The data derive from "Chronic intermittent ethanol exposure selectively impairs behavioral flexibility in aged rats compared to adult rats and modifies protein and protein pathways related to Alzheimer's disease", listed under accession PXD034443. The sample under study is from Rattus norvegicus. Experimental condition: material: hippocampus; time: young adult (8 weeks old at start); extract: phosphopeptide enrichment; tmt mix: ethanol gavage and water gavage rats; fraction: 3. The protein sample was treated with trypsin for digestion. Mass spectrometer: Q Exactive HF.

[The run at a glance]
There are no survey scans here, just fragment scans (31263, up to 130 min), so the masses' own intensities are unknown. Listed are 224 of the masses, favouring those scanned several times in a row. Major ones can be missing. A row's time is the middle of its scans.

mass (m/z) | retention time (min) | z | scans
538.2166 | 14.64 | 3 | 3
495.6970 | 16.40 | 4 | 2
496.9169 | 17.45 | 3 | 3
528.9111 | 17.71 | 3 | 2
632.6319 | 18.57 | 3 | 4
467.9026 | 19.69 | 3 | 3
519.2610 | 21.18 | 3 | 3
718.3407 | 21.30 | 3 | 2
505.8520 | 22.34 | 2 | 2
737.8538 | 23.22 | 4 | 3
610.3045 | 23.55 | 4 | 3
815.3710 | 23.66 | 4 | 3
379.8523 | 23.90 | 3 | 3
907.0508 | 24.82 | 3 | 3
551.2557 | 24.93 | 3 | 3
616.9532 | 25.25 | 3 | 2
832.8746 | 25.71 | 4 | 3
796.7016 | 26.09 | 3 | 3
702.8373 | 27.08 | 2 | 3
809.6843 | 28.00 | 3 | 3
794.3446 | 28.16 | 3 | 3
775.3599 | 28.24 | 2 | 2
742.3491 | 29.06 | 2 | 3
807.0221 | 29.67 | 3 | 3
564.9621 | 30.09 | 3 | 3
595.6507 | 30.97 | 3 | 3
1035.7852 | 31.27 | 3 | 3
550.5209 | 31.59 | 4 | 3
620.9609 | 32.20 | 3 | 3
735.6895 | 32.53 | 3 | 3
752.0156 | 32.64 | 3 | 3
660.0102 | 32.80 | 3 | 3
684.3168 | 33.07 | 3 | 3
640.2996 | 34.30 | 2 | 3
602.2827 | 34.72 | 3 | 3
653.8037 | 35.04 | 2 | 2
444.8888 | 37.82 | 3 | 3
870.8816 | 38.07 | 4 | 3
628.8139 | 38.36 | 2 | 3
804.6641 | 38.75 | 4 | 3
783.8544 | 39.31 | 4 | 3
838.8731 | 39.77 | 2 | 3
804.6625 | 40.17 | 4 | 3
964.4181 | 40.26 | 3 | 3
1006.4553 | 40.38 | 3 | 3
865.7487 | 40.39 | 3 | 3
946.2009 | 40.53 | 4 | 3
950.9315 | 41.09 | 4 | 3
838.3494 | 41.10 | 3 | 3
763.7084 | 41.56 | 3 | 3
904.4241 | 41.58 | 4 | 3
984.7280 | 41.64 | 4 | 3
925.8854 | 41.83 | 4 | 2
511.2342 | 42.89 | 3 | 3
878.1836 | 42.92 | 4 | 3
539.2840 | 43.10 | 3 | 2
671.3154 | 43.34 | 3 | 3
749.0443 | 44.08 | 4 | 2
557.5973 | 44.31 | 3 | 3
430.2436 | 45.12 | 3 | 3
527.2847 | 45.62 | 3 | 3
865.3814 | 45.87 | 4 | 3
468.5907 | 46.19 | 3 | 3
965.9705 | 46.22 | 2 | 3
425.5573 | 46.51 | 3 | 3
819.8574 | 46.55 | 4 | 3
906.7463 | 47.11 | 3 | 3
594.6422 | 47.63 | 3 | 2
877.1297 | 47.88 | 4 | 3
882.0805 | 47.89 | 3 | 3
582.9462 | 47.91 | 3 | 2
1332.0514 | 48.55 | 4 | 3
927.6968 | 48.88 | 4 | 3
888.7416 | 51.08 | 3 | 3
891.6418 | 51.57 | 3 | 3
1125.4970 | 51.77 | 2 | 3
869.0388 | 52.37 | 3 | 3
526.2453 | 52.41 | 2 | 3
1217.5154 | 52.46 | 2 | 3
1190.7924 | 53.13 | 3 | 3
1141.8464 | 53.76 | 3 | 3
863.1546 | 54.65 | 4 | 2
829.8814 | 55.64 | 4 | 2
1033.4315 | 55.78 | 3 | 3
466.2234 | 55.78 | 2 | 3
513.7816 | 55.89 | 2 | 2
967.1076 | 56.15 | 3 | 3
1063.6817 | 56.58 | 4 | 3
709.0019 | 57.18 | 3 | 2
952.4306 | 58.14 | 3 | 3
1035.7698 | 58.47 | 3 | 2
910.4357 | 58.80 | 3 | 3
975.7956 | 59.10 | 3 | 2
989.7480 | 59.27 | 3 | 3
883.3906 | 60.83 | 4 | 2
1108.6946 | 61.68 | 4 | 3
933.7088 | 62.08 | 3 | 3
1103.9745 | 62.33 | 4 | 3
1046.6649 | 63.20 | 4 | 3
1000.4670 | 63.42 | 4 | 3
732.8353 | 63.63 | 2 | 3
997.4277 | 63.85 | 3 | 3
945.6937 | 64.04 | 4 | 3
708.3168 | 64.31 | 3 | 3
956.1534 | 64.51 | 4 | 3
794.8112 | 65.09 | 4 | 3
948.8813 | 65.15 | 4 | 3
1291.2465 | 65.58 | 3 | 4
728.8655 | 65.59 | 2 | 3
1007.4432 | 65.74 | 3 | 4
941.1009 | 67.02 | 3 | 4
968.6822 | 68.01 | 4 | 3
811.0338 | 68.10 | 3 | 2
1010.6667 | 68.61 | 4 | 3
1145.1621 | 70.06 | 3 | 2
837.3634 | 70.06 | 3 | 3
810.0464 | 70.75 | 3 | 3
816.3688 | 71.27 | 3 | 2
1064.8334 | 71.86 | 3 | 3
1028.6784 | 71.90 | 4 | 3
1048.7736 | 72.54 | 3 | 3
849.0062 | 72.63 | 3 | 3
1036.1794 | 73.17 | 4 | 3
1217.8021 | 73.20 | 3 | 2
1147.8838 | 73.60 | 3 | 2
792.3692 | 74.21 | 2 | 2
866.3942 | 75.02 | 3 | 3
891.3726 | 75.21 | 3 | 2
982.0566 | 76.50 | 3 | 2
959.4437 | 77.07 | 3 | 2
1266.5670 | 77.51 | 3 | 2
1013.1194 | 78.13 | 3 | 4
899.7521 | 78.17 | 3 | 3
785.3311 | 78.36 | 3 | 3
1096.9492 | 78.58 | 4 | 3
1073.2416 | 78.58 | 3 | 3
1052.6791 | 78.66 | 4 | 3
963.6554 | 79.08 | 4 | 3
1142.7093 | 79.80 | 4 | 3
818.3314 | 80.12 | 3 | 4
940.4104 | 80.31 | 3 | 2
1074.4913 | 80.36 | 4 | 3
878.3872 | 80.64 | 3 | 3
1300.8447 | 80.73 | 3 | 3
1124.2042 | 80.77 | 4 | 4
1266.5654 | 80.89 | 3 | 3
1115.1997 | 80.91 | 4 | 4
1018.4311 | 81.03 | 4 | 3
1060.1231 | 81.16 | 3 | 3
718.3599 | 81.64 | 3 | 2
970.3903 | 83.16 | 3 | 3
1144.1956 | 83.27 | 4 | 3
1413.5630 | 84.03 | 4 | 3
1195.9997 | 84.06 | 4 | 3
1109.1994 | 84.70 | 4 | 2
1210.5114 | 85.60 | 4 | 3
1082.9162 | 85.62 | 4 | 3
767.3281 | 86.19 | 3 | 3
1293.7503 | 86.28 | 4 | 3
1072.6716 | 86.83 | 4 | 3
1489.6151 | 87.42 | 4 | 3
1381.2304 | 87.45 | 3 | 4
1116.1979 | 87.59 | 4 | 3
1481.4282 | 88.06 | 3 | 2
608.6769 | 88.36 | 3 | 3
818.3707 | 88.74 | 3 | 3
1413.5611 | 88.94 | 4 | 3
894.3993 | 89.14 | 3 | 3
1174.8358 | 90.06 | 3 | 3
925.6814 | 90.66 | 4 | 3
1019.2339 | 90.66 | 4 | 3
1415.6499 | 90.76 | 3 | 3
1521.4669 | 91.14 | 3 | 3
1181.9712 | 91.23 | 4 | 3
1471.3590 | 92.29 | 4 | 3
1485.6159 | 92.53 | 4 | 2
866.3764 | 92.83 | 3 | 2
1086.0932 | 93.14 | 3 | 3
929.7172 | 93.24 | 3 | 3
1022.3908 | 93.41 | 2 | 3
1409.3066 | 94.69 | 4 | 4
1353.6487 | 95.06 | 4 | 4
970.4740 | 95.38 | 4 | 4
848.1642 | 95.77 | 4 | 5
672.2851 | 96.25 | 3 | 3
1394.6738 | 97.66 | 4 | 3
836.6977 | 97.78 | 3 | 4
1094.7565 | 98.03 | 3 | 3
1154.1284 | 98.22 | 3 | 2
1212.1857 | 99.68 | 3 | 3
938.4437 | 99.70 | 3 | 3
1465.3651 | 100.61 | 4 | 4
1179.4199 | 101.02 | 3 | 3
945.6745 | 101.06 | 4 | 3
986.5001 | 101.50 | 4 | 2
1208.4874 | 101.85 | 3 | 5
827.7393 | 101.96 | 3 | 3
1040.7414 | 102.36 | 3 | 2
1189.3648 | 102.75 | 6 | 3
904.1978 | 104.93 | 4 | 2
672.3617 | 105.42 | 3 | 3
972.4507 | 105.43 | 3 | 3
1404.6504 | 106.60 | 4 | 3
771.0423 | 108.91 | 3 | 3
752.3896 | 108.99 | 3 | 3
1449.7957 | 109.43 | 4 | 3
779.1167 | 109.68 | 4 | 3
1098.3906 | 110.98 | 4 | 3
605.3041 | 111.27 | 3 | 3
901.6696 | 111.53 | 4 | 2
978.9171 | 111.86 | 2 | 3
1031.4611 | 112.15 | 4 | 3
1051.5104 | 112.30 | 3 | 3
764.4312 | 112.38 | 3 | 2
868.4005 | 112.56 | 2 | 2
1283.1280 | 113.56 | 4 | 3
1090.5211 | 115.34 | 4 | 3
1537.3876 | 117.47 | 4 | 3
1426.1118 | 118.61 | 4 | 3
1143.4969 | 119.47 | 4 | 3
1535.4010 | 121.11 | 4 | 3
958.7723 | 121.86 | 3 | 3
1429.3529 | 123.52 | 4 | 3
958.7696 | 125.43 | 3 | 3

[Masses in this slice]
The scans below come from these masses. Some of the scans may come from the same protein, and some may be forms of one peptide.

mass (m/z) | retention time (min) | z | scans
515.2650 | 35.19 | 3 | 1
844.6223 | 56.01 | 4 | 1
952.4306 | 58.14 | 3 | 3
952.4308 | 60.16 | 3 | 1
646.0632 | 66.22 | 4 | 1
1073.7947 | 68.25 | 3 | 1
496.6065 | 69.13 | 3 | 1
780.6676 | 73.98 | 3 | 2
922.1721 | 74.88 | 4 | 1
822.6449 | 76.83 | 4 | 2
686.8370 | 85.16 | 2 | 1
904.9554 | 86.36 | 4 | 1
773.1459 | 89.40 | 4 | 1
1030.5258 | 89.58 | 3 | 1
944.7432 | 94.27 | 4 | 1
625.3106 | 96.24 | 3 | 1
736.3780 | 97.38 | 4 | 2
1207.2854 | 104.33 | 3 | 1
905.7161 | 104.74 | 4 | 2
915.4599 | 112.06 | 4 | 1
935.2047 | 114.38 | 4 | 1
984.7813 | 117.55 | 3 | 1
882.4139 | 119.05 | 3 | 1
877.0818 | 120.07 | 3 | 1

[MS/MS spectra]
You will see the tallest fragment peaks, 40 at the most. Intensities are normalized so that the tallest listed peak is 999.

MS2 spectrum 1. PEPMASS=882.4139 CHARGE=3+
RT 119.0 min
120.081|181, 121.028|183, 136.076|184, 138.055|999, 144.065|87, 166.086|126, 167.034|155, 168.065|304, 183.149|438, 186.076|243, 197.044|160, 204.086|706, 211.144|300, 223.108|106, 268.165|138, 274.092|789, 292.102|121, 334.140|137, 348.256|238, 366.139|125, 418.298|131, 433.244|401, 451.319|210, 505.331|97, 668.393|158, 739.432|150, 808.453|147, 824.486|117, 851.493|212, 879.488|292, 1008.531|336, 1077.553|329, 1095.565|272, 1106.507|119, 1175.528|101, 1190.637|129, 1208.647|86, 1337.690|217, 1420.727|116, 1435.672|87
Suggested sequence: [+304.2071]-LSYAS[+79.9663]AESLETM[+15.9949]SEAELPLGF - almost certain, 99%
Matched peaks: immonium F = 120.081 | immonium Y = 136.076 | y1 = 166.086 | y2 = 223.108 | int PLG = 268.165 | b1 = 418.298 | y4 = 433.244 | b2 = 505.331 | b3 = 668.393 | b4 = 739.432 | b5-H3PO4 = 808.453 | b6-H3PO4 = 879.488 | b7-H3PO4 = 1008.531 | b8-H3PO4 = 1095.565 | b7 = 1106.507 | b8-H2O = 1175.528 | b9-H3PO4 = 1208.647 | b10-H3PO4 = 1337.690 | b10 = 1435.672

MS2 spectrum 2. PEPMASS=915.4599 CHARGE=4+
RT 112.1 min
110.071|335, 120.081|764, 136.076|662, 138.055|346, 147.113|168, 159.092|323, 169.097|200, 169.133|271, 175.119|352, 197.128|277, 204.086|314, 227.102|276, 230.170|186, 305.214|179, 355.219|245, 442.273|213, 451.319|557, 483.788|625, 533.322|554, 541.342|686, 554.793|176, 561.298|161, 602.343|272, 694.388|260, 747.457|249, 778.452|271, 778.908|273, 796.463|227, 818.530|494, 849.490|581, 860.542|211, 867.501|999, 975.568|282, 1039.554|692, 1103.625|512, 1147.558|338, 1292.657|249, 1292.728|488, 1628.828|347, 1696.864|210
Suggested sequence: [+304.2071]-HVPASAVVSSAMN[+0.9840]SAPVLGTSPS[+79.9663]SPTFTFALSR - more likely than not, 70%; or [+304.2071]-HVPASAVVSSAMNSAPVLGTSPSS[+79.9663]PTFTFALSR selected as M+1 - less likely, 15%
Matched peaks (top candidate): immonium H = 110.071 | immonium F = 120.081 | int PA = 169.097 | int VP-CO = 169.133 | y1 = 175.119 | int VP = 197.128 | cleaved tag = 305.214 | b4^2 = 355.219 | b1 = 442.273 | b7^2 = 483.788 | b8^2 = 533.322 | b2 = 541.342 | y10-H2O^2 = 554.793 | y6 = 694.388 | b5-H2O = 778.452 | b13^2 = 778.908 | b5 = 796.463 | b6-H2O = 849.490 | b6 = 867.501 | y9 = 1039.554 | y12-H3PO4 = 1292.657 | b11-H2O = 1292.728 | b15-H2O = 1696.864

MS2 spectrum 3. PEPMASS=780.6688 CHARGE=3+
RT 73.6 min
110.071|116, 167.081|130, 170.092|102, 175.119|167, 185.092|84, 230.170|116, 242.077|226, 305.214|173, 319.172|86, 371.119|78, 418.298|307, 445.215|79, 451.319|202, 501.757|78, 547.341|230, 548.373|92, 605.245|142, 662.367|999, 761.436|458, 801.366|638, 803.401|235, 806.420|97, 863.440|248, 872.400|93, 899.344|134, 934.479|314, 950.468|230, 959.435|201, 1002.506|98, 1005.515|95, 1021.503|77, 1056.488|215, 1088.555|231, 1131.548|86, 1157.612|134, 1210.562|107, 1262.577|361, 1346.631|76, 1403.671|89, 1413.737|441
Suggested sequence: [+304.2071]-IEGSN[+0.9840]GAAT[+79.9663]PSAPVC[+57.0215]GS[+79.9663]GSR - highly likely, 90%
Matched peaks: int PS-H2O = 167.081 | y1 = 175.119 | int PS = 185.092 | cleaved tag = 305.214 | y3 = 319.172 | b1 = 418.298 | y5-H3PO4 = 445.215 | b2 = 547.341 | y6-H3PO4 = 605.245 | y8-H3PO4 = 801.366 | b5 = 806.420 | b6 = 863.440 | y9-H3PO4 = 872.400 | y8 = 899.344 | b7 = 934.479 | y10-H3PO4 = 959.435 | b8 = 1005.515 | y11-H3PO4 = 1056.488 | b9-H3PO4 = 1088.555

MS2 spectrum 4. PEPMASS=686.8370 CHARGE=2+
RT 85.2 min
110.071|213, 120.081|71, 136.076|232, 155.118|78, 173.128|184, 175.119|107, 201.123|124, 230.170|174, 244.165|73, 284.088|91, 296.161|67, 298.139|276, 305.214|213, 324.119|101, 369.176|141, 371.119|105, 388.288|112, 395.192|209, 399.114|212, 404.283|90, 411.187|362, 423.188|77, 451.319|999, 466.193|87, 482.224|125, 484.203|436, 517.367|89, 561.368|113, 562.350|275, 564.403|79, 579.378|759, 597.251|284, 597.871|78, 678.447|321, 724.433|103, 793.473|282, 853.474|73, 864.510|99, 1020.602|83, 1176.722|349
Suggested sequence: [+42.0106]-ALS[+79.9663]DADVQK[+304.2071] - almost certain, 98%
Matched peaks: b3-H3PO4 = 296.161 | cleaved tag = 305.214 | b4-H3PO4 = 411.187 | y1 = 451.319 | b5-H3PO4 = 482.224 | y2-H2O = 561.368 | y2-NH3 = 562.350 | y2 = 579.378 | b6-H3PO4 = 597.251 | y3 = 678.447 | y4 = 793.473 | y5 = 864.510

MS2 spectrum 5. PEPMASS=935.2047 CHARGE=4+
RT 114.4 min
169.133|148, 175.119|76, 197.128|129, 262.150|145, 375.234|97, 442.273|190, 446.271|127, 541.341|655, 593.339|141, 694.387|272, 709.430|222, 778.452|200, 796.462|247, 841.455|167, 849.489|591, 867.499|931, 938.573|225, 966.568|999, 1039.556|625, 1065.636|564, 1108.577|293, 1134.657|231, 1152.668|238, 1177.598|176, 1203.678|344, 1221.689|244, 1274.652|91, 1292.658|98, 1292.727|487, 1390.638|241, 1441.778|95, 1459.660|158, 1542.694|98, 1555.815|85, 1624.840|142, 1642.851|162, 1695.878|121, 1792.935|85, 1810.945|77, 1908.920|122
Suggested sequence: [+304.2071]-HVPASAVVSSAMNSAPVLGTS[+79.9663]PSS[+79.9663]PTFTFALSR - highly likely, 95%
Matched peaks: int VP-CO = 169.133 | y1 = 175.119 | int VP = 197.128 | y2 = 262.150 | y3 = 375.234 | b1 = 442.273 | y4 = 446.271 | b2 = 541.341 | y5 = 593.339 | y6 = 694.387 | b4 = 709.430 | b5-H2O = 778.452 | b5 = 796.462 | y7 = 841.455 | b6-H2O = 849.489 | b6 = 867.499 | a7 = 938.573 | b7 = 966.568 | y9 = 1039.556 | b8 = 1065.636 | y10-H3PO4 = 1108.577 | b9-H2O = 1134.657 | b9 = 1152.668 | b10-H2O = 1221.689 | y12-H3PO4 = 1292.658 | b11-H2O = 1292.727 | y12 = 1390.638 | b12 = 1441.778 | y13-H3PO4 = 1459.660 | b13 = 1555.815 | b14-H2O = 1624.840 | b14 = 1642.851 | b15-H2O = 1695.878 | b16-H2O = 1792.935 | b16 = 1810.945

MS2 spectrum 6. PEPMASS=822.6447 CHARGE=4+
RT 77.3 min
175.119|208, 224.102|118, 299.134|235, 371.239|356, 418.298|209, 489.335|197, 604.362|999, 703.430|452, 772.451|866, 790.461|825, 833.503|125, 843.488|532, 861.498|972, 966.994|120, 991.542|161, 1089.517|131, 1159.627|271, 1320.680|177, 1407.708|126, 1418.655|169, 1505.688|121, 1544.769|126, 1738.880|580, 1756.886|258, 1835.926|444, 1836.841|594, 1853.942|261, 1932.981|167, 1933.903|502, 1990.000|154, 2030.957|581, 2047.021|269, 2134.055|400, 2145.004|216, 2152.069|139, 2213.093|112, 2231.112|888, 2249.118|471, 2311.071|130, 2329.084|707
Suggested sequence: [+304.2071]-LADVSAPSGGPPPPHSPYS[+79.9663]GPPSRGS[+79.9663]PVR - about even, 45%; or [+304.2071]-LADVSAPSGGPPPPHSPYS[+79.9663]GPPS[+79.9663]RGSPVR - less likely, 15%; or [+304.2071]-LADVSAPSGGPPPPHS[+79.9663]PYSGPPSRGS[+79.9663]PVR - less likely, 15%; or [+304.2071]-LADVSAPSGGPPPPHS[+79.9663]PYSGPPS[+79.9663]RGSPVR - less likely, 5%
Matched peaks (top candidate): y1 = 175.119 | int PSGG = 299.134 | y3 = 371.239 | b1 = 418.298 | b2 = 489.335 | b3 = 604.362 | b4 = 703.430 | b5-H2O = 772.451 | b5 = 790.461 | a6 = 833.503 | b6-H2O = 843.488 | b6 = 861.498 | y10-H3PO4 = 991.542 | y10 = 1089.517 | b10 = 1159.627 | y13-H3PO4 = 1418.655 | y14-H3PO4 = 1505.688 | y17-H3PO4 = 1836.841 | y18-H3PO4 = 1933.903 | y19-H3PO4 = 2030.957 | y21-H3PO4 = 2145.004 | y23-H3PO4 = 2329.084

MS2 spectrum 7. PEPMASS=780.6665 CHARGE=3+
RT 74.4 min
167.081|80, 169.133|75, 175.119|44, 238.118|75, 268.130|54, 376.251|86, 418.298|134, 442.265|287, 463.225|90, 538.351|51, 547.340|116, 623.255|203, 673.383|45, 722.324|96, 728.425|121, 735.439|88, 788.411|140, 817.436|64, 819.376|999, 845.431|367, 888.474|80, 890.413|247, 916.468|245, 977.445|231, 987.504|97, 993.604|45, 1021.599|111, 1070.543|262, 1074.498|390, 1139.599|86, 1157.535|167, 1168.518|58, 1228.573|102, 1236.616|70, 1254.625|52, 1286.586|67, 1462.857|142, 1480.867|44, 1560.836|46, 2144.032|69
Same precursor as scan 3. A modification may sit on another residue here, which would move the fragments between the two sites. The peaks in common include scan 3's b1, b2 and y1.
Suggested sequence: [+304.2071]-IEGS[+79.9663]N[+0.9840]GAAT[+79.9663]PSAPVC[+57.0215]GSGSR - highly likely, 90%
Matched peaks: y1 = 175.119 | b1 = 418.298 | y5 = 463.225 | b2 = 547.340 | y6 = 623.255 | b4-H3PO4 = 673.383 | y7 = 722.324 | b5-H3PO4 = 788.411 | y8 = 819.376 | b6-H3PO4 = 845.431 | y9 = 890.413 | b7-H3PO4 = 916.468 | y10 = 977.445 | b8-H3PO4 = 987.504 | y11 = 1074.498 | y12-H3PO4 = 1157.535 | b9-H3PO4 = 1168.518 | y13-H3PO4 = 1228.573

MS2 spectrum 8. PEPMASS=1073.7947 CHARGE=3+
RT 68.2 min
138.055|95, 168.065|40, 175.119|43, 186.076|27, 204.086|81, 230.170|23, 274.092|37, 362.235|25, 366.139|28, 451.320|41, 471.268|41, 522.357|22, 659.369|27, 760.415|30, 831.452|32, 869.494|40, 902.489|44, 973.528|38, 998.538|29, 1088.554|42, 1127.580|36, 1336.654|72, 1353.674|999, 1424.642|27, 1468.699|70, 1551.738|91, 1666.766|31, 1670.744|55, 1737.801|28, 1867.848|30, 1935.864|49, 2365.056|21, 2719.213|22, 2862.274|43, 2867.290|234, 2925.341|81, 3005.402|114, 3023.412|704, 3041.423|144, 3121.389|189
Suggested sequence: [+304.2071]-GPAETAAADS[+79.9663]EADT[+79.9663]DPEEERIEAGPAR - almost certain, 99%
Matched peaks: y1 = 175.119 | b1 = 362.235 | y5 = 471.268 | b4 = 659.369 | b5 = 760.415 | b6 = 831.452 | y8 = 869.494 | b7 = 902.489 | b8 = 973.528 | y9 = 998.538 | b9 = 1088.554 | y10 = 1127.580 | y12-NH3 = 1336.654 | y12 = 1353.674 | y13 = 1468.699 | y14-H3PO4 = 1551.738 | y15-H3PO4 = 1666.766 | y16-H3PO4 = 1737.801

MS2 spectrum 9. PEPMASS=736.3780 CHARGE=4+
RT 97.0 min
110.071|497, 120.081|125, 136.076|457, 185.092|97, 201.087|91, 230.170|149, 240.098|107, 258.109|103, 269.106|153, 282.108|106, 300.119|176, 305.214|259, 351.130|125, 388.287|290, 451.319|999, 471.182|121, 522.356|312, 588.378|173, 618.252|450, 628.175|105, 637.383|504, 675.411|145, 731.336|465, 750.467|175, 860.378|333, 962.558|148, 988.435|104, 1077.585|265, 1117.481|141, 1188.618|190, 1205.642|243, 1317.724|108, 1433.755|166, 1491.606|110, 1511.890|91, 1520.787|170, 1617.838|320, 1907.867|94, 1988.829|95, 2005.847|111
Suggested sequence: HMMAFIEQEANEK[+304.2071]AEEIDAK[+304.2071] - almost certain, 99%
Matched peaks: immonium H = 110.071 | immonium F = 120.081 | int EA = 201.087 | int EQ-H2O = 240.098 | int EQ = 258.109 | b2 = 269.106 | cleaved tag = 305.214 | y1 = 451.319 | b4 = 471.182 | y2 = 522.356 | b5 = 618.252 | y3 = 637.383 | b6 = 731.336 | y4 = 750.467 | b7 = 860.378 | b8 = 988.435 | b9 = 1117.481 | y8 = 1511.890

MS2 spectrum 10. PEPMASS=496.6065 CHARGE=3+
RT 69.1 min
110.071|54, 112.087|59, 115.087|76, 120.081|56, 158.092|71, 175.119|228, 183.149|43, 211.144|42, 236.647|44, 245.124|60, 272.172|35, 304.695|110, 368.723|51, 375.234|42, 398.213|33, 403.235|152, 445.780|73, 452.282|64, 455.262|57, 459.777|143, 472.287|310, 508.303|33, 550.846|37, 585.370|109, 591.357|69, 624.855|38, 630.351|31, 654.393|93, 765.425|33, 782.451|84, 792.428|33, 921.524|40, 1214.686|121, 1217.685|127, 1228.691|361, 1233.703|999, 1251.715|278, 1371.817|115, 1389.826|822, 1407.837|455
Suggested sequence: [+304.2071]-FRQS[+79.9663]LPLSR - almost certain, 99%
Matched peaks: immonium R-NH3 = 112.087 | immonium F = 120.081 | y1-NH3 = 158.092 | y1 = 175.119 | y4^2 = 236.647 | y2-NH3 = 245.124 | b2^2 = 304.695 | b3^2 = 368.723 | y3 = 375.234 | b4-H3PO4^2 = 403.235 | b1 = 452.282 | y4-NH3 = 455.262 | b5-H3PO4^2 = 459.777 | y4 = 472.287 | b6-H3PO4^2 = 508.303 | y5 = 585.370 | b2-NH3 = 591.357 | y6-H3PO4 = 654.393 | y7-H3PO4 = 782.451

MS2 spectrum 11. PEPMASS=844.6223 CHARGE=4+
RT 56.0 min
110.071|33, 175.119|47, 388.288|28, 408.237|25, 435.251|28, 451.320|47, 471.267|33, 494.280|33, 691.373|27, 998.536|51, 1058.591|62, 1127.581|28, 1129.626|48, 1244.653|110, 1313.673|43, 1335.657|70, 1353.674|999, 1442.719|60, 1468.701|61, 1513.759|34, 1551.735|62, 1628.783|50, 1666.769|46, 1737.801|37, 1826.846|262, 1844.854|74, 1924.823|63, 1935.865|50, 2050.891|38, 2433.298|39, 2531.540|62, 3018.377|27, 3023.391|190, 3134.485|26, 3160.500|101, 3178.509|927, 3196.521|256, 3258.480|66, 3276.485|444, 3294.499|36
Relative to scan 8, the neutral mass is about 156.10 Da heavier. Shared peaks include that scan's y1, y5, y9, y10, y12 and y13. Moved by the same mass: scan 8's b7 to 1058.591 (b8 here), b8 to 1129.626 (b9 here), b9 to 1244.653 (b10 here).
Suggested sequence: [+304.2071]-RGPAETAAADS[+79.9663]EADT[+79.9663]DPEEERIEAGPAR - almost certain, 99%
Matched peaks: y1 = 175.119 | b5^2 = 408.237 | y8^2 = 435.251 | y5 = 471.267 | b7^2 = 494.280 | y9 = 998.536 | b8 = 1058.591 | y10 = 1127.581 | b9 = 1129.626 | b10 = 1244.653 | b11-H3PO4 = 1313.673 | y12-H2O = 1335.657 | y12 = 1353.674 | b12-H3PO4 = 1442.719 | y13 = 1468.701 | b13-H3PO4 = 1513.759 | y14-H3PO4 = 1551.735 | b14-H3PO4 = 1628.783 | y15-H3PO4 = 1666.769 | y16-H3PO4 = 1737.801 | b16-H3PO4 = 1924.823

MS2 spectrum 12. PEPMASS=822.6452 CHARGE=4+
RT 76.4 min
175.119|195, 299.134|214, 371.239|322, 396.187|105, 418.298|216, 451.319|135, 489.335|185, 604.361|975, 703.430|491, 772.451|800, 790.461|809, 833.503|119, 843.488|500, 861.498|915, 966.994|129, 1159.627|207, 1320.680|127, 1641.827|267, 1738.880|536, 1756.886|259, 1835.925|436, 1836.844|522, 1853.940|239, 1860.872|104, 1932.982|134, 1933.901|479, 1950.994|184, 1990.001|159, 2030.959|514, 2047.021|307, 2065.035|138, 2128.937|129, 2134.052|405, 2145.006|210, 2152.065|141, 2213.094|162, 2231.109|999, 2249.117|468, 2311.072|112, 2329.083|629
Suggested sequence: [+304.2071]-LADVSAPSGGPPPPHS[+79.9663]PYSGPPSRGS[+79.9663]PVR - less likely, 25%; or [+304.2071]-LADVSAPSGGPPPPHS[+79.9663]PYS[+79.9663]GPPSRGSPVR - less likely, 15%; or [+304.2071]-LADVSAPSGGPPPPHS[+79.9663]PYSGPPS[+79.9663]RGSPVR - less likely, 15%; or [+304.2071]-LADVSAPSGGPPPPHSPYSGPPS[+79.9663]RGS[+79.9663]PVR - less likely, 10%; or anything else - less likely, 35%
Matched peaks (top candidate): y1 = 175.119 | int PSGG = 299.134 | y3 = 371.239 | int PSGGP = 396.187 | b1 = 418.298 | b2 = 489.335 | b3 = 604.361 | b4 = 703.430 | b5-H2O = 772.451 | b5 = 790.461 | a6 = 833.503 | b6-H2O = 843.488 | b6 = 861.498 | b10 = 1159.627 | y17-H3PO4 = 1836.844 | y18-H3PO4 = 1933.901 | y19-H3PO4 = 2030.959 | y19 = 2128.937 | y21-H3PO4 = 2145.006 | y23-H3PO4 = 2329.083

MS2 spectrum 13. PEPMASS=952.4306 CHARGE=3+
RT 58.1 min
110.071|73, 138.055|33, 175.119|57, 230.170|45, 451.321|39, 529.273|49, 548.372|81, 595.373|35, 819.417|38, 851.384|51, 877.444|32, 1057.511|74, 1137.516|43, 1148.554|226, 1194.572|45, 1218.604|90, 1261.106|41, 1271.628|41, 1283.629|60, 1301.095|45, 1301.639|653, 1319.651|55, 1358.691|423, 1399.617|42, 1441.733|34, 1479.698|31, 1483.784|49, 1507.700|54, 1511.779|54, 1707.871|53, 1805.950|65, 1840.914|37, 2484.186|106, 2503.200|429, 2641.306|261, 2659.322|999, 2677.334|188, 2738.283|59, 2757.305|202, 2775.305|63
Suggested sequence: [+304.2071]-EQGAES[+79.9663]RSST[+79.9663]PLPTVSSSAENTR - about even, 40%; or [+304.2071]-EQGAESRS[+79.9663]ST[+79.9663]PLPTVSSSAENTR - less likely, 30%; or [+304.2071]-EQGAESRSS[+79.9663]T[+79.9663]PLPTVSSSAENTR - less likely, 20%
Matched peaks (top candidate): y1 = 175.119 | b5 = 819.417 | y8 = 851.384 | y11 = 1148.554 | b9-H3PO4 = 1218.604 | y13 = 1358.691 | b10-H3PO4 = 1399.617 | y14-H3PO4 = 1441.733

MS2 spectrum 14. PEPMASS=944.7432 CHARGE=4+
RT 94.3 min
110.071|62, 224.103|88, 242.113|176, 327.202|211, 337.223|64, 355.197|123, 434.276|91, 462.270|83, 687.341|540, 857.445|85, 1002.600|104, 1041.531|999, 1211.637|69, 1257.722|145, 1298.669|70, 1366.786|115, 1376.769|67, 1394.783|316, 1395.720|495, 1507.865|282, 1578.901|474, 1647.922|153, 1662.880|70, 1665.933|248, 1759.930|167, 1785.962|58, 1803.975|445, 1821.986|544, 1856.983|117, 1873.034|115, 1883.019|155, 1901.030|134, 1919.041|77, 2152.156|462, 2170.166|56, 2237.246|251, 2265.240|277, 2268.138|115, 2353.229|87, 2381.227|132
Suggested sequence: [+304.2071]-RLNNLSPASHLASSS[+79.9663]PPPGLPSGLPSGLPSGSPSR - more likely than not, 80%; or [+304.2071]-RLNNLSPASHLASS[+79.9663]SPPPGLPSGLPSGLPSGSPSR - less likely, 10%; or anything else - less likely, 10%
Matched peaks (top candidate): immonium H = 110.071 | int PSG-H2O = 224.103 | int PSG = 242.113 | int GLPS = 355.197 | int PPPGL = 462.270 | y7 = 687.341 | y9 = 857.445 | b6 = 1002.600 | y11 = 1041.531 | y13 = 1211.637 | b9 = 1257.722 | y14 = 1298.669 | a10 = 1366.786 | b10-H2O = 1376.769 | b10 = 1394.783 | y15 = 1395.720 | b11 = 1507.865 | b12 = 1578.901 | b13-H2O = 1647.922 | y18 = 1662.880 | b13 = 1665.933 | y19 = 1759.930 | b15-H3PO4 = 1821.986 | y20 = 1856.983 | b16-H3PO4 = 1919.041 | b19-H3PO4 = 2170.166 | b19 = 2268.138 | a20 = 2353.229 | b20 = 2381.227

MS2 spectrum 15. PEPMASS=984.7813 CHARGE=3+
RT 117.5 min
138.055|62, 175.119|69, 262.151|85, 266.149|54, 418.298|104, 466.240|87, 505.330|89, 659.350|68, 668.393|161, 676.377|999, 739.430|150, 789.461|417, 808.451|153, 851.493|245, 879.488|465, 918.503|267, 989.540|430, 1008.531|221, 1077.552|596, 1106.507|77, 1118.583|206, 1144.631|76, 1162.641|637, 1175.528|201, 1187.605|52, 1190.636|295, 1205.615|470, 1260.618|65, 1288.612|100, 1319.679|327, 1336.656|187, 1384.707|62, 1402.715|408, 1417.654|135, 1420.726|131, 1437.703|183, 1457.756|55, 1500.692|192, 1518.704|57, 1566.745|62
Against scan 1, the neutral mass is about 307.10 Da heavier. The peaks in common include that scan's b1, b2, b3, b4 and b7.
Suggested sequence: [+304.2071]-LSYAS[+79.9663]AES[+79.9663]LETMSEAELPLGFSR - almost certain, 99%
Matched peaks: y1 = 175.119 | y2 = 262.151 | b1 = 418.298 | y4 = 466.240 | b2 = 505.330 | y6-NH3 = 659.350 | b3 = 668.393 | y6 = 676.377 | b4 = 739.430 | y7 = 789.461 | b5-H3PO4 = 808.451 | b6-H3PO4 = 879.488 | y8 = 918.503 | y9 = 989.540 | b7-H3PO4 = 1008.531 | b7 = 1106.507 | y10 = 1118.583 | b8-H3PO4 = 1175.528 | y11-H2O = 1187.605 | y11 = 1205.615 | b9-H3PO4 = 1288.612 | y12 = 1336.656 | b10-H3PO4 = 1417.654 | y13 = 1437.703 | b11-H3PO4 = 1518.704 | y14 = 1566.745

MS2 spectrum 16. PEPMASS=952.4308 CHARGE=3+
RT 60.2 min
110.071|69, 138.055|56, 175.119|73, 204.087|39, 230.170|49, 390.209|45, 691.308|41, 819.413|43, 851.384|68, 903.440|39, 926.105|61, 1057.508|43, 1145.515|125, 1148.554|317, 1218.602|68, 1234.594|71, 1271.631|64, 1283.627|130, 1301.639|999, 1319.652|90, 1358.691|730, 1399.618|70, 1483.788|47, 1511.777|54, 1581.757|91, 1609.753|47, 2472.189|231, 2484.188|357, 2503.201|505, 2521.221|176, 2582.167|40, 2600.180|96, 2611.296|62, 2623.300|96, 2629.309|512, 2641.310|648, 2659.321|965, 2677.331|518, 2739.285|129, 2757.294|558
Suggested sequence: [+304.2071]-EQGAES[+79.9663]RSST[+79.9663]PLPTVSSSAENTR - about even, 40%; or [+304.2071]-EQGAESRS[+79.9663]ST[+79.9663]PLPTVSSSAENTR - less likely, 20%; or [+304.2071]-EQGAESRSS[+79.9663]T[+79.9663]PLPTVSSSAENTR - less likely, 20%; or anything else - less likely, 20%
Matched peaks (top candidate): y1 = 175.119 | y3 = 390.209 | b5 = 819.413 | y8 = 851.384 | y11 = 1148.554 | b9-H3PO4 = 1218.602 | y13 = 1358.691 | b10-H3PO4 = 1399.618 | b12-H3PO4 = 1609.753

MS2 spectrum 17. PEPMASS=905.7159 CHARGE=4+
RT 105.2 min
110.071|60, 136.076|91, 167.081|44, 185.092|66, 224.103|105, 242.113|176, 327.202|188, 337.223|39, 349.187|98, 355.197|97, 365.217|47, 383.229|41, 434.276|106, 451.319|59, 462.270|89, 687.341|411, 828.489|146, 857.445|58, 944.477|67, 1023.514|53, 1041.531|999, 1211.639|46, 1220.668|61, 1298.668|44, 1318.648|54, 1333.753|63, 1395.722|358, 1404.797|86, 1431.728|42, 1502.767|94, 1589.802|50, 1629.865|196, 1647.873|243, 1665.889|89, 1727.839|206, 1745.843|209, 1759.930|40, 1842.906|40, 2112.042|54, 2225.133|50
Suggested sequence: [+304.2071]-LNNLS[+79.9663]PASHLASSSPPPGLPSGLPSGLPSGSPSR - more likely than not, 80%; or [+304.2071]-LNNLSPAS[+79.9663]HLASSSPPPGLPSGLPSGLPSGSPSR - less likely, 10%
Matched peaks (top candidate): immonium H = 110.071 | int SP-H2O = 167.081 | int SP = 185.092 | int PSG-H2O = 224.103 | int PSG = 242.113 | int PPPG = 349.187 | int GLPS = 355.197 | int PPGL = 365.217 | int PPPGL = 462.270 | y7 = 687.341 | b5-H3PO4 = 828.489 | y9 = 857.445 | y10 = 944.477 | b6 = 1023.514 | y11 = 1041.531 | y13 = 1211.639 | b9-H3PO4 = 1220.668 | y14 = 1298.668 | b9 = 1318.648 | b10-H3PO4 = 1333.753 | y15 = 1395.722 | b11-H3PO4 = 1404.797 | b10 = 1431.728 | b11 = 1502.767 | b12 = 1589.802 | b14-H3PO4 = 1665.889 | b14-H2O = 1745.843 | y19 = 1759.930 | b15-H2O = 1842.906 | b18 = 2112.042 | b19 = 2225.133

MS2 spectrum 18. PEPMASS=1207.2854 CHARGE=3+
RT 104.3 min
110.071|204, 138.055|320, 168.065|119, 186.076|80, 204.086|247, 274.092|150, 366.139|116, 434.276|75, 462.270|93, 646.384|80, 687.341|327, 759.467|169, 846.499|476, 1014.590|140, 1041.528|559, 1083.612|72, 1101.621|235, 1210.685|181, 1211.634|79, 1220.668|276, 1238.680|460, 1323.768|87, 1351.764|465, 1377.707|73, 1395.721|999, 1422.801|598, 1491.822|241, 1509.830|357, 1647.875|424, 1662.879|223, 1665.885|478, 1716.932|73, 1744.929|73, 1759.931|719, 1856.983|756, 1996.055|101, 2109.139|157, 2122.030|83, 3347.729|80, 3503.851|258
Suggested sequence: [+304.2071]-LNNLSPASHLASSS[+79.9663]PPPGLPSGLPSGLPSGSPSR - highly likely, 90%
Matched peaks: immonium H = 110.071 | int PPPGL = 462.270 | b3 = 646.384 | y7 = 687.341 | b4 = 759.467 | b5 = 846.499 | b7 = 1014.590 | y11 = 1041.528 | b8-H2O = 1083.612 | b8 = 1101.621 | a9 = 1210.685 | y13 = 1211.634 | b9-H2O = 1220.668 | b9 = 1238.680 | a10 = 1323.768 | b10 = 1351.764 | y15-H2O = 1377.707 | y15 = 1395.721 | b11 = 1422.801 | b12-H2O = 1491.822 | b12 = 1509.830 | y18 = 1662.879 | b14-H3PO4 = 1665.885 | y19 = 1759.931 | y20 = 1856.983 | b33-H3PO4 = 3347.729

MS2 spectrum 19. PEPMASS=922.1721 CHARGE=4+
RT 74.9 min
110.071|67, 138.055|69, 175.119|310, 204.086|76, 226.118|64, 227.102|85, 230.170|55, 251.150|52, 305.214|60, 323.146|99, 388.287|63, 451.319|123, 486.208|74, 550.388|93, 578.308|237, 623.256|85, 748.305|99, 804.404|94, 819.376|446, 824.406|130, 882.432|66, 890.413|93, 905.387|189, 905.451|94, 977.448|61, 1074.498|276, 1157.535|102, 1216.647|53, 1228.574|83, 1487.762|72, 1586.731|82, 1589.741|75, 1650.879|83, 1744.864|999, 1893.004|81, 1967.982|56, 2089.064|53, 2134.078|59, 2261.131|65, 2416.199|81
Against scan 7, this peptide measures about 1345.68 Da heavier. The peaks in common include scan 7's y1, y6, y8, y9, y10 and y11. Moved by the same mass: scan 7's b2 to 1893.004 (b12 here).
Suggested sequence: [+304.2071]-GSEPETPSEK[+304.2071]IEGS[+79.9663]N[+0.9840]GAAT[+79.9663]PSAPVC[+57.0215]GSGSR - more likely than not, 75%; or [+304.2071]-GSEPETPSEK[+304.2071]IEGS[+79.9663]NGAAT[+79.9663]PSAPVC[+57.0215]GSGSR selected as M+1 - less likely, 15%
Matched peaks (top candidate): y1 = 175.119 | int EP = 227.102 | cleaved tag = 305.214 | b3 = 578.308 | y6 = 623.256 | b5 = 804.404 | y8 = 819.376 | y9 = 890.413 | b6 = 905.451 | y10 = 977.448 | y11 = 1074.498 | y12-H3PO4 = 1157.535 | y13-H3PO4 = 1228.574 | b10 = 1650.879 | b12 = 1893.004 | b15-H3PO4 = 2134.078

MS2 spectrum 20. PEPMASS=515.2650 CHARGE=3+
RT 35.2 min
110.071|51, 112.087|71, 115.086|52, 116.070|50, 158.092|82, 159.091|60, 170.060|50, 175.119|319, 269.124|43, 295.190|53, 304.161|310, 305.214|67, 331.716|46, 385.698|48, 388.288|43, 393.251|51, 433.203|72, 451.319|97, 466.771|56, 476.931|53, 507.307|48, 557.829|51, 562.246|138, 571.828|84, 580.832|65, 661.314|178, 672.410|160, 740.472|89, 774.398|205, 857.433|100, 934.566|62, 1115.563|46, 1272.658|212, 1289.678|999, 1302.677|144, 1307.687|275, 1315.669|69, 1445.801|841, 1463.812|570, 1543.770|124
Suggested sequence: [+304.2071]-QRT[+79.9663]LVEEER - almost certain, 99%
Matched peaks: immonium R-NH3 = 112.087 | y1-NH3 = 158.092 | y1 = 175.119 | b2^2 = 295.190 | y2 = 304.161 | cleaved tag = 305.214 | b3^2 = 385.698 | b4-H3PO4^2 = 393.251 | y3 = 433.203 | b6-H3PO4^2 = 507.307 | y4 = 562.246 | b7-H3PO4^2 = 571.828 | y5 = 661.314 | b3-H3PO4 = 672.410 | y6 = 774.398 | y7-H3PO4 = 857.433 | precursor = 1543.770

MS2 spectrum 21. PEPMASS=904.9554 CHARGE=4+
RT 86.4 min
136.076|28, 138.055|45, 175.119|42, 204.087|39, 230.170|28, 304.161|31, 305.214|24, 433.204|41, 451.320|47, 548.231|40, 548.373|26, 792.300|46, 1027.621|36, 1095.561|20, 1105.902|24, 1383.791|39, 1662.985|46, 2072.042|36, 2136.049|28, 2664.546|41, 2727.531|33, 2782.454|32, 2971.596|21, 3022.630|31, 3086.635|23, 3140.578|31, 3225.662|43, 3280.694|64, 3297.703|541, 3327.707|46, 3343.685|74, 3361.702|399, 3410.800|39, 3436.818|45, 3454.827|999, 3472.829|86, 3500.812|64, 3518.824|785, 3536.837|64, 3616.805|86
Suggested sequence: [+304.2071]-AVS[+79.9663]EVVRPASTPPIM[+15.9949]ASAIK[+304.2071]DEDDEER - more likely than not, 75%; or [+304.2071]-AVSEVVRPAST[+79.9663]PPIM[+15.9949]ASAIK[+304.2071]DEDDEER - less likely, 10%; or [+304.2071]-AVSEVVRPAS[+79.9663]TPPIM[+15.9949]ASAIK[+304.2071]DEDDEER - less likely, 5%
Matched peaks (top candidate): y1 = 175.119 | y2 = 304.161 | cleaved tag = 305.214 | y3 = 433.204 | y4 = 548.231 | y6 = 792.300 | b7-H3PO4 = 1027.621 | b11-H3PO4 = 1383.791 | y16-CH4SO = 2072.042 | y16 = 2136.049 | b21-H3PO4 = 2727.531 | y23-CH4SO = 2782.454 | b23-H3PO4 = 2971.596 | b24-H3PO4 = 3086.635 | precursor = 3616.805

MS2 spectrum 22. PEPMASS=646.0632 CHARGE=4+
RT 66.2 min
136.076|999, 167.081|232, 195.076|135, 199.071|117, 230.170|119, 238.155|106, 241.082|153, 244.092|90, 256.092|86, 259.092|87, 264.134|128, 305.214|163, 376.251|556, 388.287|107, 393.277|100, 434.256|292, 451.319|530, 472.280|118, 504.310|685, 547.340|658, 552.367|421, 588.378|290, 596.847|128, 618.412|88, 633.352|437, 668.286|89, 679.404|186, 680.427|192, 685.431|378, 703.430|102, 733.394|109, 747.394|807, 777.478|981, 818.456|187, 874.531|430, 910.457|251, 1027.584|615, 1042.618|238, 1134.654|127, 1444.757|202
Suggested sequence: [+304.2071]-AQENYEGSEEVS[+79.9663]PPQTK[+304.2071] - almost certain, 98%
Matched peaks: immonium Y = 136.076 | int EE-H2O = 241.082 | int EN = 244.092 | int EE = 259.092 | cleaved tag = 305.214 | b1 = 376.251 | y1 = 451.319 | y6-H3PO4^2 = 472.280 | b2 = 504.310 | y2 = 552.367 | b3 = 633.352 | y3 = 680.427 | b4 = 747.394 | y4 = 777.478 | y5 = 874.531 | b5 = 910.457 | y7-H3PO4 = 1042.618 | y11-H3PO4 = 1444.757

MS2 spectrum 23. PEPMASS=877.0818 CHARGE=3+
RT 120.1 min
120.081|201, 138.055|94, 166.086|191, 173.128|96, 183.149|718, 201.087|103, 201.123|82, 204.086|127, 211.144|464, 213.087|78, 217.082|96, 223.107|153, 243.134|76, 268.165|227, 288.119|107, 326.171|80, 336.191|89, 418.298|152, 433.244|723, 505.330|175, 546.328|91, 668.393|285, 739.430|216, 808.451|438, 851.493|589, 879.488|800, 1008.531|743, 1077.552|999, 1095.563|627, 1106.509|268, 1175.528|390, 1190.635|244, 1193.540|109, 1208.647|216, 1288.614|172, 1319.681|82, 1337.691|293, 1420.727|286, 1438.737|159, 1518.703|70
Against scan 1, the neutral mass is about 16.00 Da lighter. Shared peaks include that scan's b1, b2, b3, b4, b7, y1, y2 and y4.
Suggested sequence: [+304.2071]-LSYAS[+79.9663]AESLETMSEAELPLGF - almost certain, 99%
Matched peaks: immonium F = 120.081 | y1 = 166.086 | int SL-CO = 173.128 | int LP-CO = 183.149 | int AE = 201.087 | int SL = 201.123 | int LP = 211.144 | int ES = 217.082 | y2 = 223.107 | int LE = 243.134 | int PLG = 268.165 | int AES = 288.119 | y3 = 336.191 | b1 = 418.298 | y4 = 433.244 | b2 = 505.330 | y5 = 546.328 | b3 = 668.393 | b4 = 739.430 | b5-H3PO4 = 808.451 | b6-H3PO4 = 879.488 | b7-H3PO4 = 1008.531 | b8-H3PO4 = 1095.563 | b7 = 1106.509 | b8-H2O = 1175.528 | b8 = 1193.540 | b9-H3PO4 = 1208.647 | b9-H2O = 1288.614 | b10-H3PO4 = 1337.691 | b11-H3PO4 = 1438.737 | b11-H2O = 1518.703

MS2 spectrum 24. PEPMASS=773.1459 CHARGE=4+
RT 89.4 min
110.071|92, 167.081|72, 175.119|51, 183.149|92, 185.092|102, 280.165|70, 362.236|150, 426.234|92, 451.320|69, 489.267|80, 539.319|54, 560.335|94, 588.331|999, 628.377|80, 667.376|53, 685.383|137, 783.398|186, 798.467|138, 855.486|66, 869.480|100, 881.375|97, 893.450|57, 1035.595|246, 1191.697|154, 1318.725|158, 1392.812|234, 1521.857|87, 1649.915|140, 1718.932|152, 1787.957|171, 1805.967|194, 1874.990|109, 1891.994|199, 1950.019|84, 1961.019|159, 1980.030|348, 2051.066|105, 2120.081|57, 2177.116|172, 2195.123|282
Suggested sequence: [+304.2071]-GPEPLGS[+79.9663]ASSSSQESLRPPAAAPVLGSR - less likely, 30%; or [+304.2071]-GPEPLGSASSS[+79.9663]SQESLRPPAAAPVLGSR - less likely, 15%; or [+304.2071]-GPEPLGSASS[+79.9663]SSQESLRPPAAAPVLGSR - less likely, 10%; or [+304.2071]-GPEPLGSAS[+79.9663]SSSQESLRPPAAAPVLGSR - less likely, 10%; or anything else - less likely, 35%
Matched peaks (top candidate): y1 = 175.119 | b1 = 362.236 | a3 = 560.335 | b3 = 588.331 | y6 = 628.377 | b4-H2O = 667.376 | b4 = 685.383 | b5 = 798.467 | b6 = 855.486 | y11 = 1035.595 | y12 = 1191.697 | y17-NH3 = 1718.932 | y19-H2O = 1891.994 | y20-NH3 = 1980.030 | y21-NH3 = 2051.066

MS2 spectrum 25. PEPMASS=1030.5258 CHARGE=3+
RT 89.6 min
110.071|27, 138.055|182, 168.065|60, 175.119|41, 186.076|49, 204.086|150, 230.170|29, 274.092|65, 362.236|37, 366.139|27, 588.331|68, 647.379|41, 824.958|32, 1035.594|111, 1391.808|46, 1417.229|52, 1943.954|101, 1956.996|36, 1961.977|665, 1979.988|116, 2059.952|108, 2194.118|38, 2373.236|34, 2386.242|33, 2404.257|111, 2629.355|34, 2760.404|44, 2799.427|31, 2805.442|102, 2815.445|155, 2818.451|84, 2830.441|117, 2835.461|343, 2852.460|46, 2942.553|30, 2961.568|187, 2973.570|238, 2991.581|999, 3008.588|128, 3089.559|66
Suggested sequence: [+304.2071]-GPEPLGS[+79.9663]ASSSSQESLRPPAAAPVLGSR - less likely, 35%; or [+304.2071]-GPEPLGSASSSS[+79.9663]QESLRPPAAAPVLGSR - less likely, 15%; or [+304.2071]-GPEPLGSAS[+79.9663]SSSQESLRPPAAAPVLGSR - less likely, 15%; or [+304.2071]-GPEPLGSASS[+79.9663]SSQESLRPPAAAPVLGSR - less likely, 15%; or anything else - less likely, 20%
Matched peaks (top candidate): y1 = 175.119 | b1 = 362.236 | b3 = 588.331 | y16^2 = 824.958 | y11 = 1035.594 | y14 = 1391.808 | b17-H3PO4 = 1956.996 | y23-H3PO4 = 2194.118 | y25-H3PO4 = 2404.257 | precursor = 3089.559

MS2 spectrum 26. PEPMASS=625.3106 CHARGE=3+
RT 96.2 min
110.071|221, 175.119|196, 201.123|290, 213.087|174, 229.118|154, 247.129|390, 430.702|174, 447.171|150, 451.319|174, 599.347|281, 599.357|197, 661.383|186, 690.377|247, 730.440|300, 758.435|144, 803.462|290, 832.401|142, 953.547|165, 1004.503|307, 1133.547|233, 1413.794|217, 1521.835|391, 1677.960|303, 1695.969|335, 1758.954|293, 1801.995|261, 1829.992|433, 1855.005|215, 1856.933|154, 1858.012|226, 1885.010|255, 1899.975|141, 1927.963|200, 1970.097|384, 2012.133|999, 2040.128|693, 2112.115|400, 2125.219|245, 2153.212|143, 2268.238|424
Suggested sequence: [+304.2071]-RSS[+79.9663]Y[+79.9663]LLAITTER - less likely, 35%; or [+304.2071]-RS[+79.9663]SY[+79.9663]LLAITTER - less likely, 35%; or [+304.2071]-RS[+79.9663]S[+79.9663]YLLAITTER - less likely, 20%
Matched peaks (top candidate): y1 = 175.119 | b4-H3PO4^2 = 430.702 | y6 = 690.377 | y7 = 803.462

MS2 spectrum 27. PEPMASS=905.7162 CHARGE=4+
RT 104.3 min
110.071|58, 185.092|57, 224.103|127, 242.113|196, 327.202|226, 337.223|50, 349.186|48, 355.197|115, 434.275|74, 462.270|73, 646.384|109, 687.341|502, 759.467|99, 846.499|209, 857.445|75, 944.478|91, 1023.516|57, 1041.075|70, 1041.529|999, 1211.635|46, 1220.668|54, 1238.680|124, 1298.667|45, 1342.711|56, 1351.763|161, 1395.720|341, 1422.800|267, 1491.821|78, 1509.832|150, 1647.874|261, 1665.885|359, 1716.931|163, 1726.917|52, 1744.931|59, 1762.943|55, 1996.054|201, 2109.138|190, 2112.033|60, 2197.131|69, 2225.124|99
Same neutral mass as scan 18, in a different charge state and at about the same time. The peaks in common include that scan's b9, b10, b11, b12, y7, y11, y13 and y15.
Suggested sequence: [+304.2071]-LNNLSPASHLASSS[+79.9663]PPPGLPSGLPSGLPSGSPSR - more likely than not, 75%; or [+304.2071]-LNNLSPASHLASS[+79.9663]SPPPGLPSGLPSGLPSGSPSR - less likely, 20%
Matched peaks (top candidate): immonium H = 110.071 | int SP = 185.092 | int PSG-H2O = 224.103 | int PSG = 242.113 | int PPPG = 349.186 | int GLPS = 355.197 | int PPPGL = 462.270 | b3 = 646.384 | y7 = 687.341 | b4 = 759.467 | b5 = 846.499 | y9 = 857.445 | y10 = 944.478 | y11-H2O = 1023.516 | y11 = 1041.529 | y13 = 1211.635 | b9-H2O = 1220.668 | b9 = 1238.680 | y14 = 1298.667 | b10 = 1351.763 | y15 = 1395.720 | b11 = 1422.800 | b12-H2O = 1491.821 | b12 = 1509.832 | b14-H3PO4 = 1665.885 | b15-H3PO4 = 1762.943 | b18 = 2112.033 | a19 = 2197.131 | b19 = 2225.124

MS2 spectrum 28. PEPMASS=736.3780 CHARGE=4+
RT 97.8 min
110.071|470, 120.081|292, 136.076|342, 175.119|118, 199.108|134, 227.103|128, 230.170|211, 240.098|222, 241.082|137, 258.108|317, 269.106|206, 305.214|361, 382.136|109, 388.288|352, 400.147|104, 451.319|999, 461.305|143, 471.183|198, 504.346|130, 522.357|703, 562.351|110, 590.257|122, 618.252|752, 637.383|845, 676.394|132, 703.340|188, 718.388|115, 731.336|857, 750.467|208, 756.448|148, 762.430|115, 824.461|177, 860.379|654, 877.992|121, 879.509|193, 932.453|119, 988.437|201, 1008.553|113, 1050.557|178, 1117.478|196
The same precursor as scan 9. The peaks in common include that scan's b6, b7, b8, b9, y1, y2, y3 and y4.
Suggested sequence: HMMAFIEQEANEK[+304.2071]AEEIDAK[+304.2071] - almost certain, 99%
Matched peaks: immonium H = 110.071 | immonium F = 120.081 | int EQ-H2O = 240.098 | int EQ = 258.108 | b2 = 269.106 | cleaved tag = 305.214 | b3-H2O = 382.136 | b3 = 400.147 | y1 = 451.319 | b4 = 471.183 | y2-H2O = 504.346 | y2 = 522.357 | int EK[+304.2071] = 562.351 | a5 = 590.257 | b5 = 618.252 | y3 = 637.383 | int NEK[+304.2071] = 676.394 | a6 = 703.340 | b6 = 731.336 | y4 = 750.467 | y8^2 = 756.448 | int EK[+304.2071]AE = 762.430 | b7 = 860.379 | y10^2 = 877.992 | y5 = 879.509 | b13^2 = 932.453 | b8 = 988.437 | y6 = 1008.553 | b9 = 1117.478

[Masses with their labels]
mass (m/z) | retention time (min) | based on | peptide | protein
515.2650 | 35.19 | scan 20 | [+304.2071]-QRT[+79.9663]LVEEER | Srcin1
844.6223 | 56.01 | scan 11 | [+304.2071]-RGPAETAAADS[+79.9663]EADT[+79.9663]DPEEERIEAGPAR | Fbxo31
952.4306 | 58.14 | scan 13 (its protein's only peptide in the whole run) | [+304.2071]-EQGAES[+79.9663]RSST[+79.9663]PLPTVSSSAENTR (site uncertain) | Tmpo (rests on one peptide)
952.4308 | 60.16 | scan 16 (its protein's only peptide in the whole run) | [+304.2071]-EQGAES[+79.9663]RSST[+79.9663]PLPTVSSSAENTR (site uncertain) | Tmpo (rests on one peptide)
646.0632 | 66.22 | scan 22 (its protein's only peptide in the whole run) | [+304.2071]-AQENYEGSEEVS[+79.9663]PPQTK[+304.2071] | Usp9x (rests on one peptide)
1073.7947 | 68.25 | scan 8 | [+304.2071]-GPAETAAADS[+79.9663]EADT[+79.9663]DPEEERIEAGPAR | Fbxo31
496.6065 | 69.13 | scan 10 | [+304.2071]-FRQS[+79.9663]LPLSR | Srcin1
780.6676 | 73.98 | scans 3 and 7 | [+304.2071]-IEGS[+79.9663]N[+0.9840]GAAT[+79.9663]PSAPVC[+57.0215]GSGSR | Srcin1
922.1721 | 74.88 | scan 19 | [+304.2071]-GSEPETPSEK[+304.2071]IEGS[+79.9663]N[+0.9840]GAAT[+79.9663]PSAPVC[+57.0215]GSGSR (uncertain) | Srcin1
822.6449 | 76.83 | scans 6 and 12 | [+304.2071]-LADVSAPSGGPPPPHSPYS[+79.9663]GPPSRGS[+79.9663]PVR (site uncertain) | Srcin1
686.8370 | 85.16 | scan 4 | [+42.0106]-ALS[+79.9663]DADVQK[+304.2071] | Atp6v1e1
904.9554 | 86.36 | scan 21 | [+304.2071]-AVS[+79.9663]EVVRPASTPPIM[+15.9949]ASAIK[+304.2071]DEDDEER (site uncertain) | Srcin1
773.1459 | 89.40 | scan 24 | [+304.2071]-GPEPLGS[+79.9663]ASSSSQESLRPPAAAPVLGSR (only a guess) | Arhgap23, if the peptide is right
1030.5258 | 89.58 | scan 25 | [+304.2071]-GPEPLGS[+79.9663]ASSSSQESLRPPAAAPVLGSR (only a guess) | Arhgap23, if the peptide is right
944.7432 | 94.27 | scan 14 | [+304.2071]-RLNNLSPASHLASSS[+79.9663]PPPGLPSGLPSGLPSGSPSR (site uncertain) | Srcin1
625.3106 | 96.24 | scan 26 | [+304.2071]-RSS[+79.9663]Y[+79.9663]LLAITTER (site uncertain) | Arhgap23
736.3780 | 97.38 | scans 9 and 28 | HMMAFIEQEANEK[+304.2071]AEEIDAK[+304.2071] | Atp6v1e1
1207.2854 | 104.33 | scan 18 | [+304.2071]-LNNLSPASHLASSS[+79.9663]PPPGLPSGLPSGLPSGSPSR | Srcin1
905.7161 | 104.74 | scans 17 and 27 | [+304.2071]-LNNLS[+79.9663]PASHLASSSPPPGLPSGLPSGLPSGSPSR (site uncertain) | Srcin1
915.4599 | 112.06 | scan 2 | [+304.2071]-HVPASAVVSSAMN[+0.9840]SAPVLGTSPS[+79.9663]SPTFTFALSR (modification uncertain) | Arhgap23
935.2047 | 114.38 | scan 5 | [+304.2071]-HVPASAVVSSAMNSAPVLGTS[+79.9663]PSS[+79.9663]PTFTFALSR | Arhgap23
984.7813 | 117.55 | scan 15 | [+304.2071]-LSYAS[+79.9663]AES[+79.9663]LETMSEAELPLGFSR | Srcin1
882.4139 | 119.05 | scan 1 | [+304.2071]-LSYAS[+79.9663]AESLETM[+15.9949]SEAELPLGF | Srcin1
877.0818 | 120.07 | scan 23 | [+304.2071]-LSYAS[+79.9663]AESLETMSEAELPLGF | Srcin1

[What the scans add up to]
- Scans 1, 3, 6, 7, 10, 14, 15, 17, 18, 19, 20, 21, 23 and 27: 10 peptides of SRC kinase signaling inhibitor 1 (Srcin1, Q9QXY2). These scans cover residues 171-193, 197-205, 328-362, 512-540, 624-653, 745-753 and 1092-1118 of its 1197 residues. Scan 12 may belong here too.
- Scans 2, 5 and 26: 2 peptides of Rho GTPase activating protein 23 (Arhgap23, F1M2D4). These scans cover residues 590-622 and 636-647 of its 1505 residues. Scans 24 and 25 may belong here too.
- Scans 4, 9 and 28: 2 peptides of V-type proton ATPase subunit E 1 (Atp6v1e1, Q6PCU2). These scans cover residues 2-10 and 14-33 of its 226 residues.
- Scans 8 and 11: 2 peptides of F-box only protein 31 (Fbxo31, B2RYN2). These scans cover residues 23-50 of its 507 residues.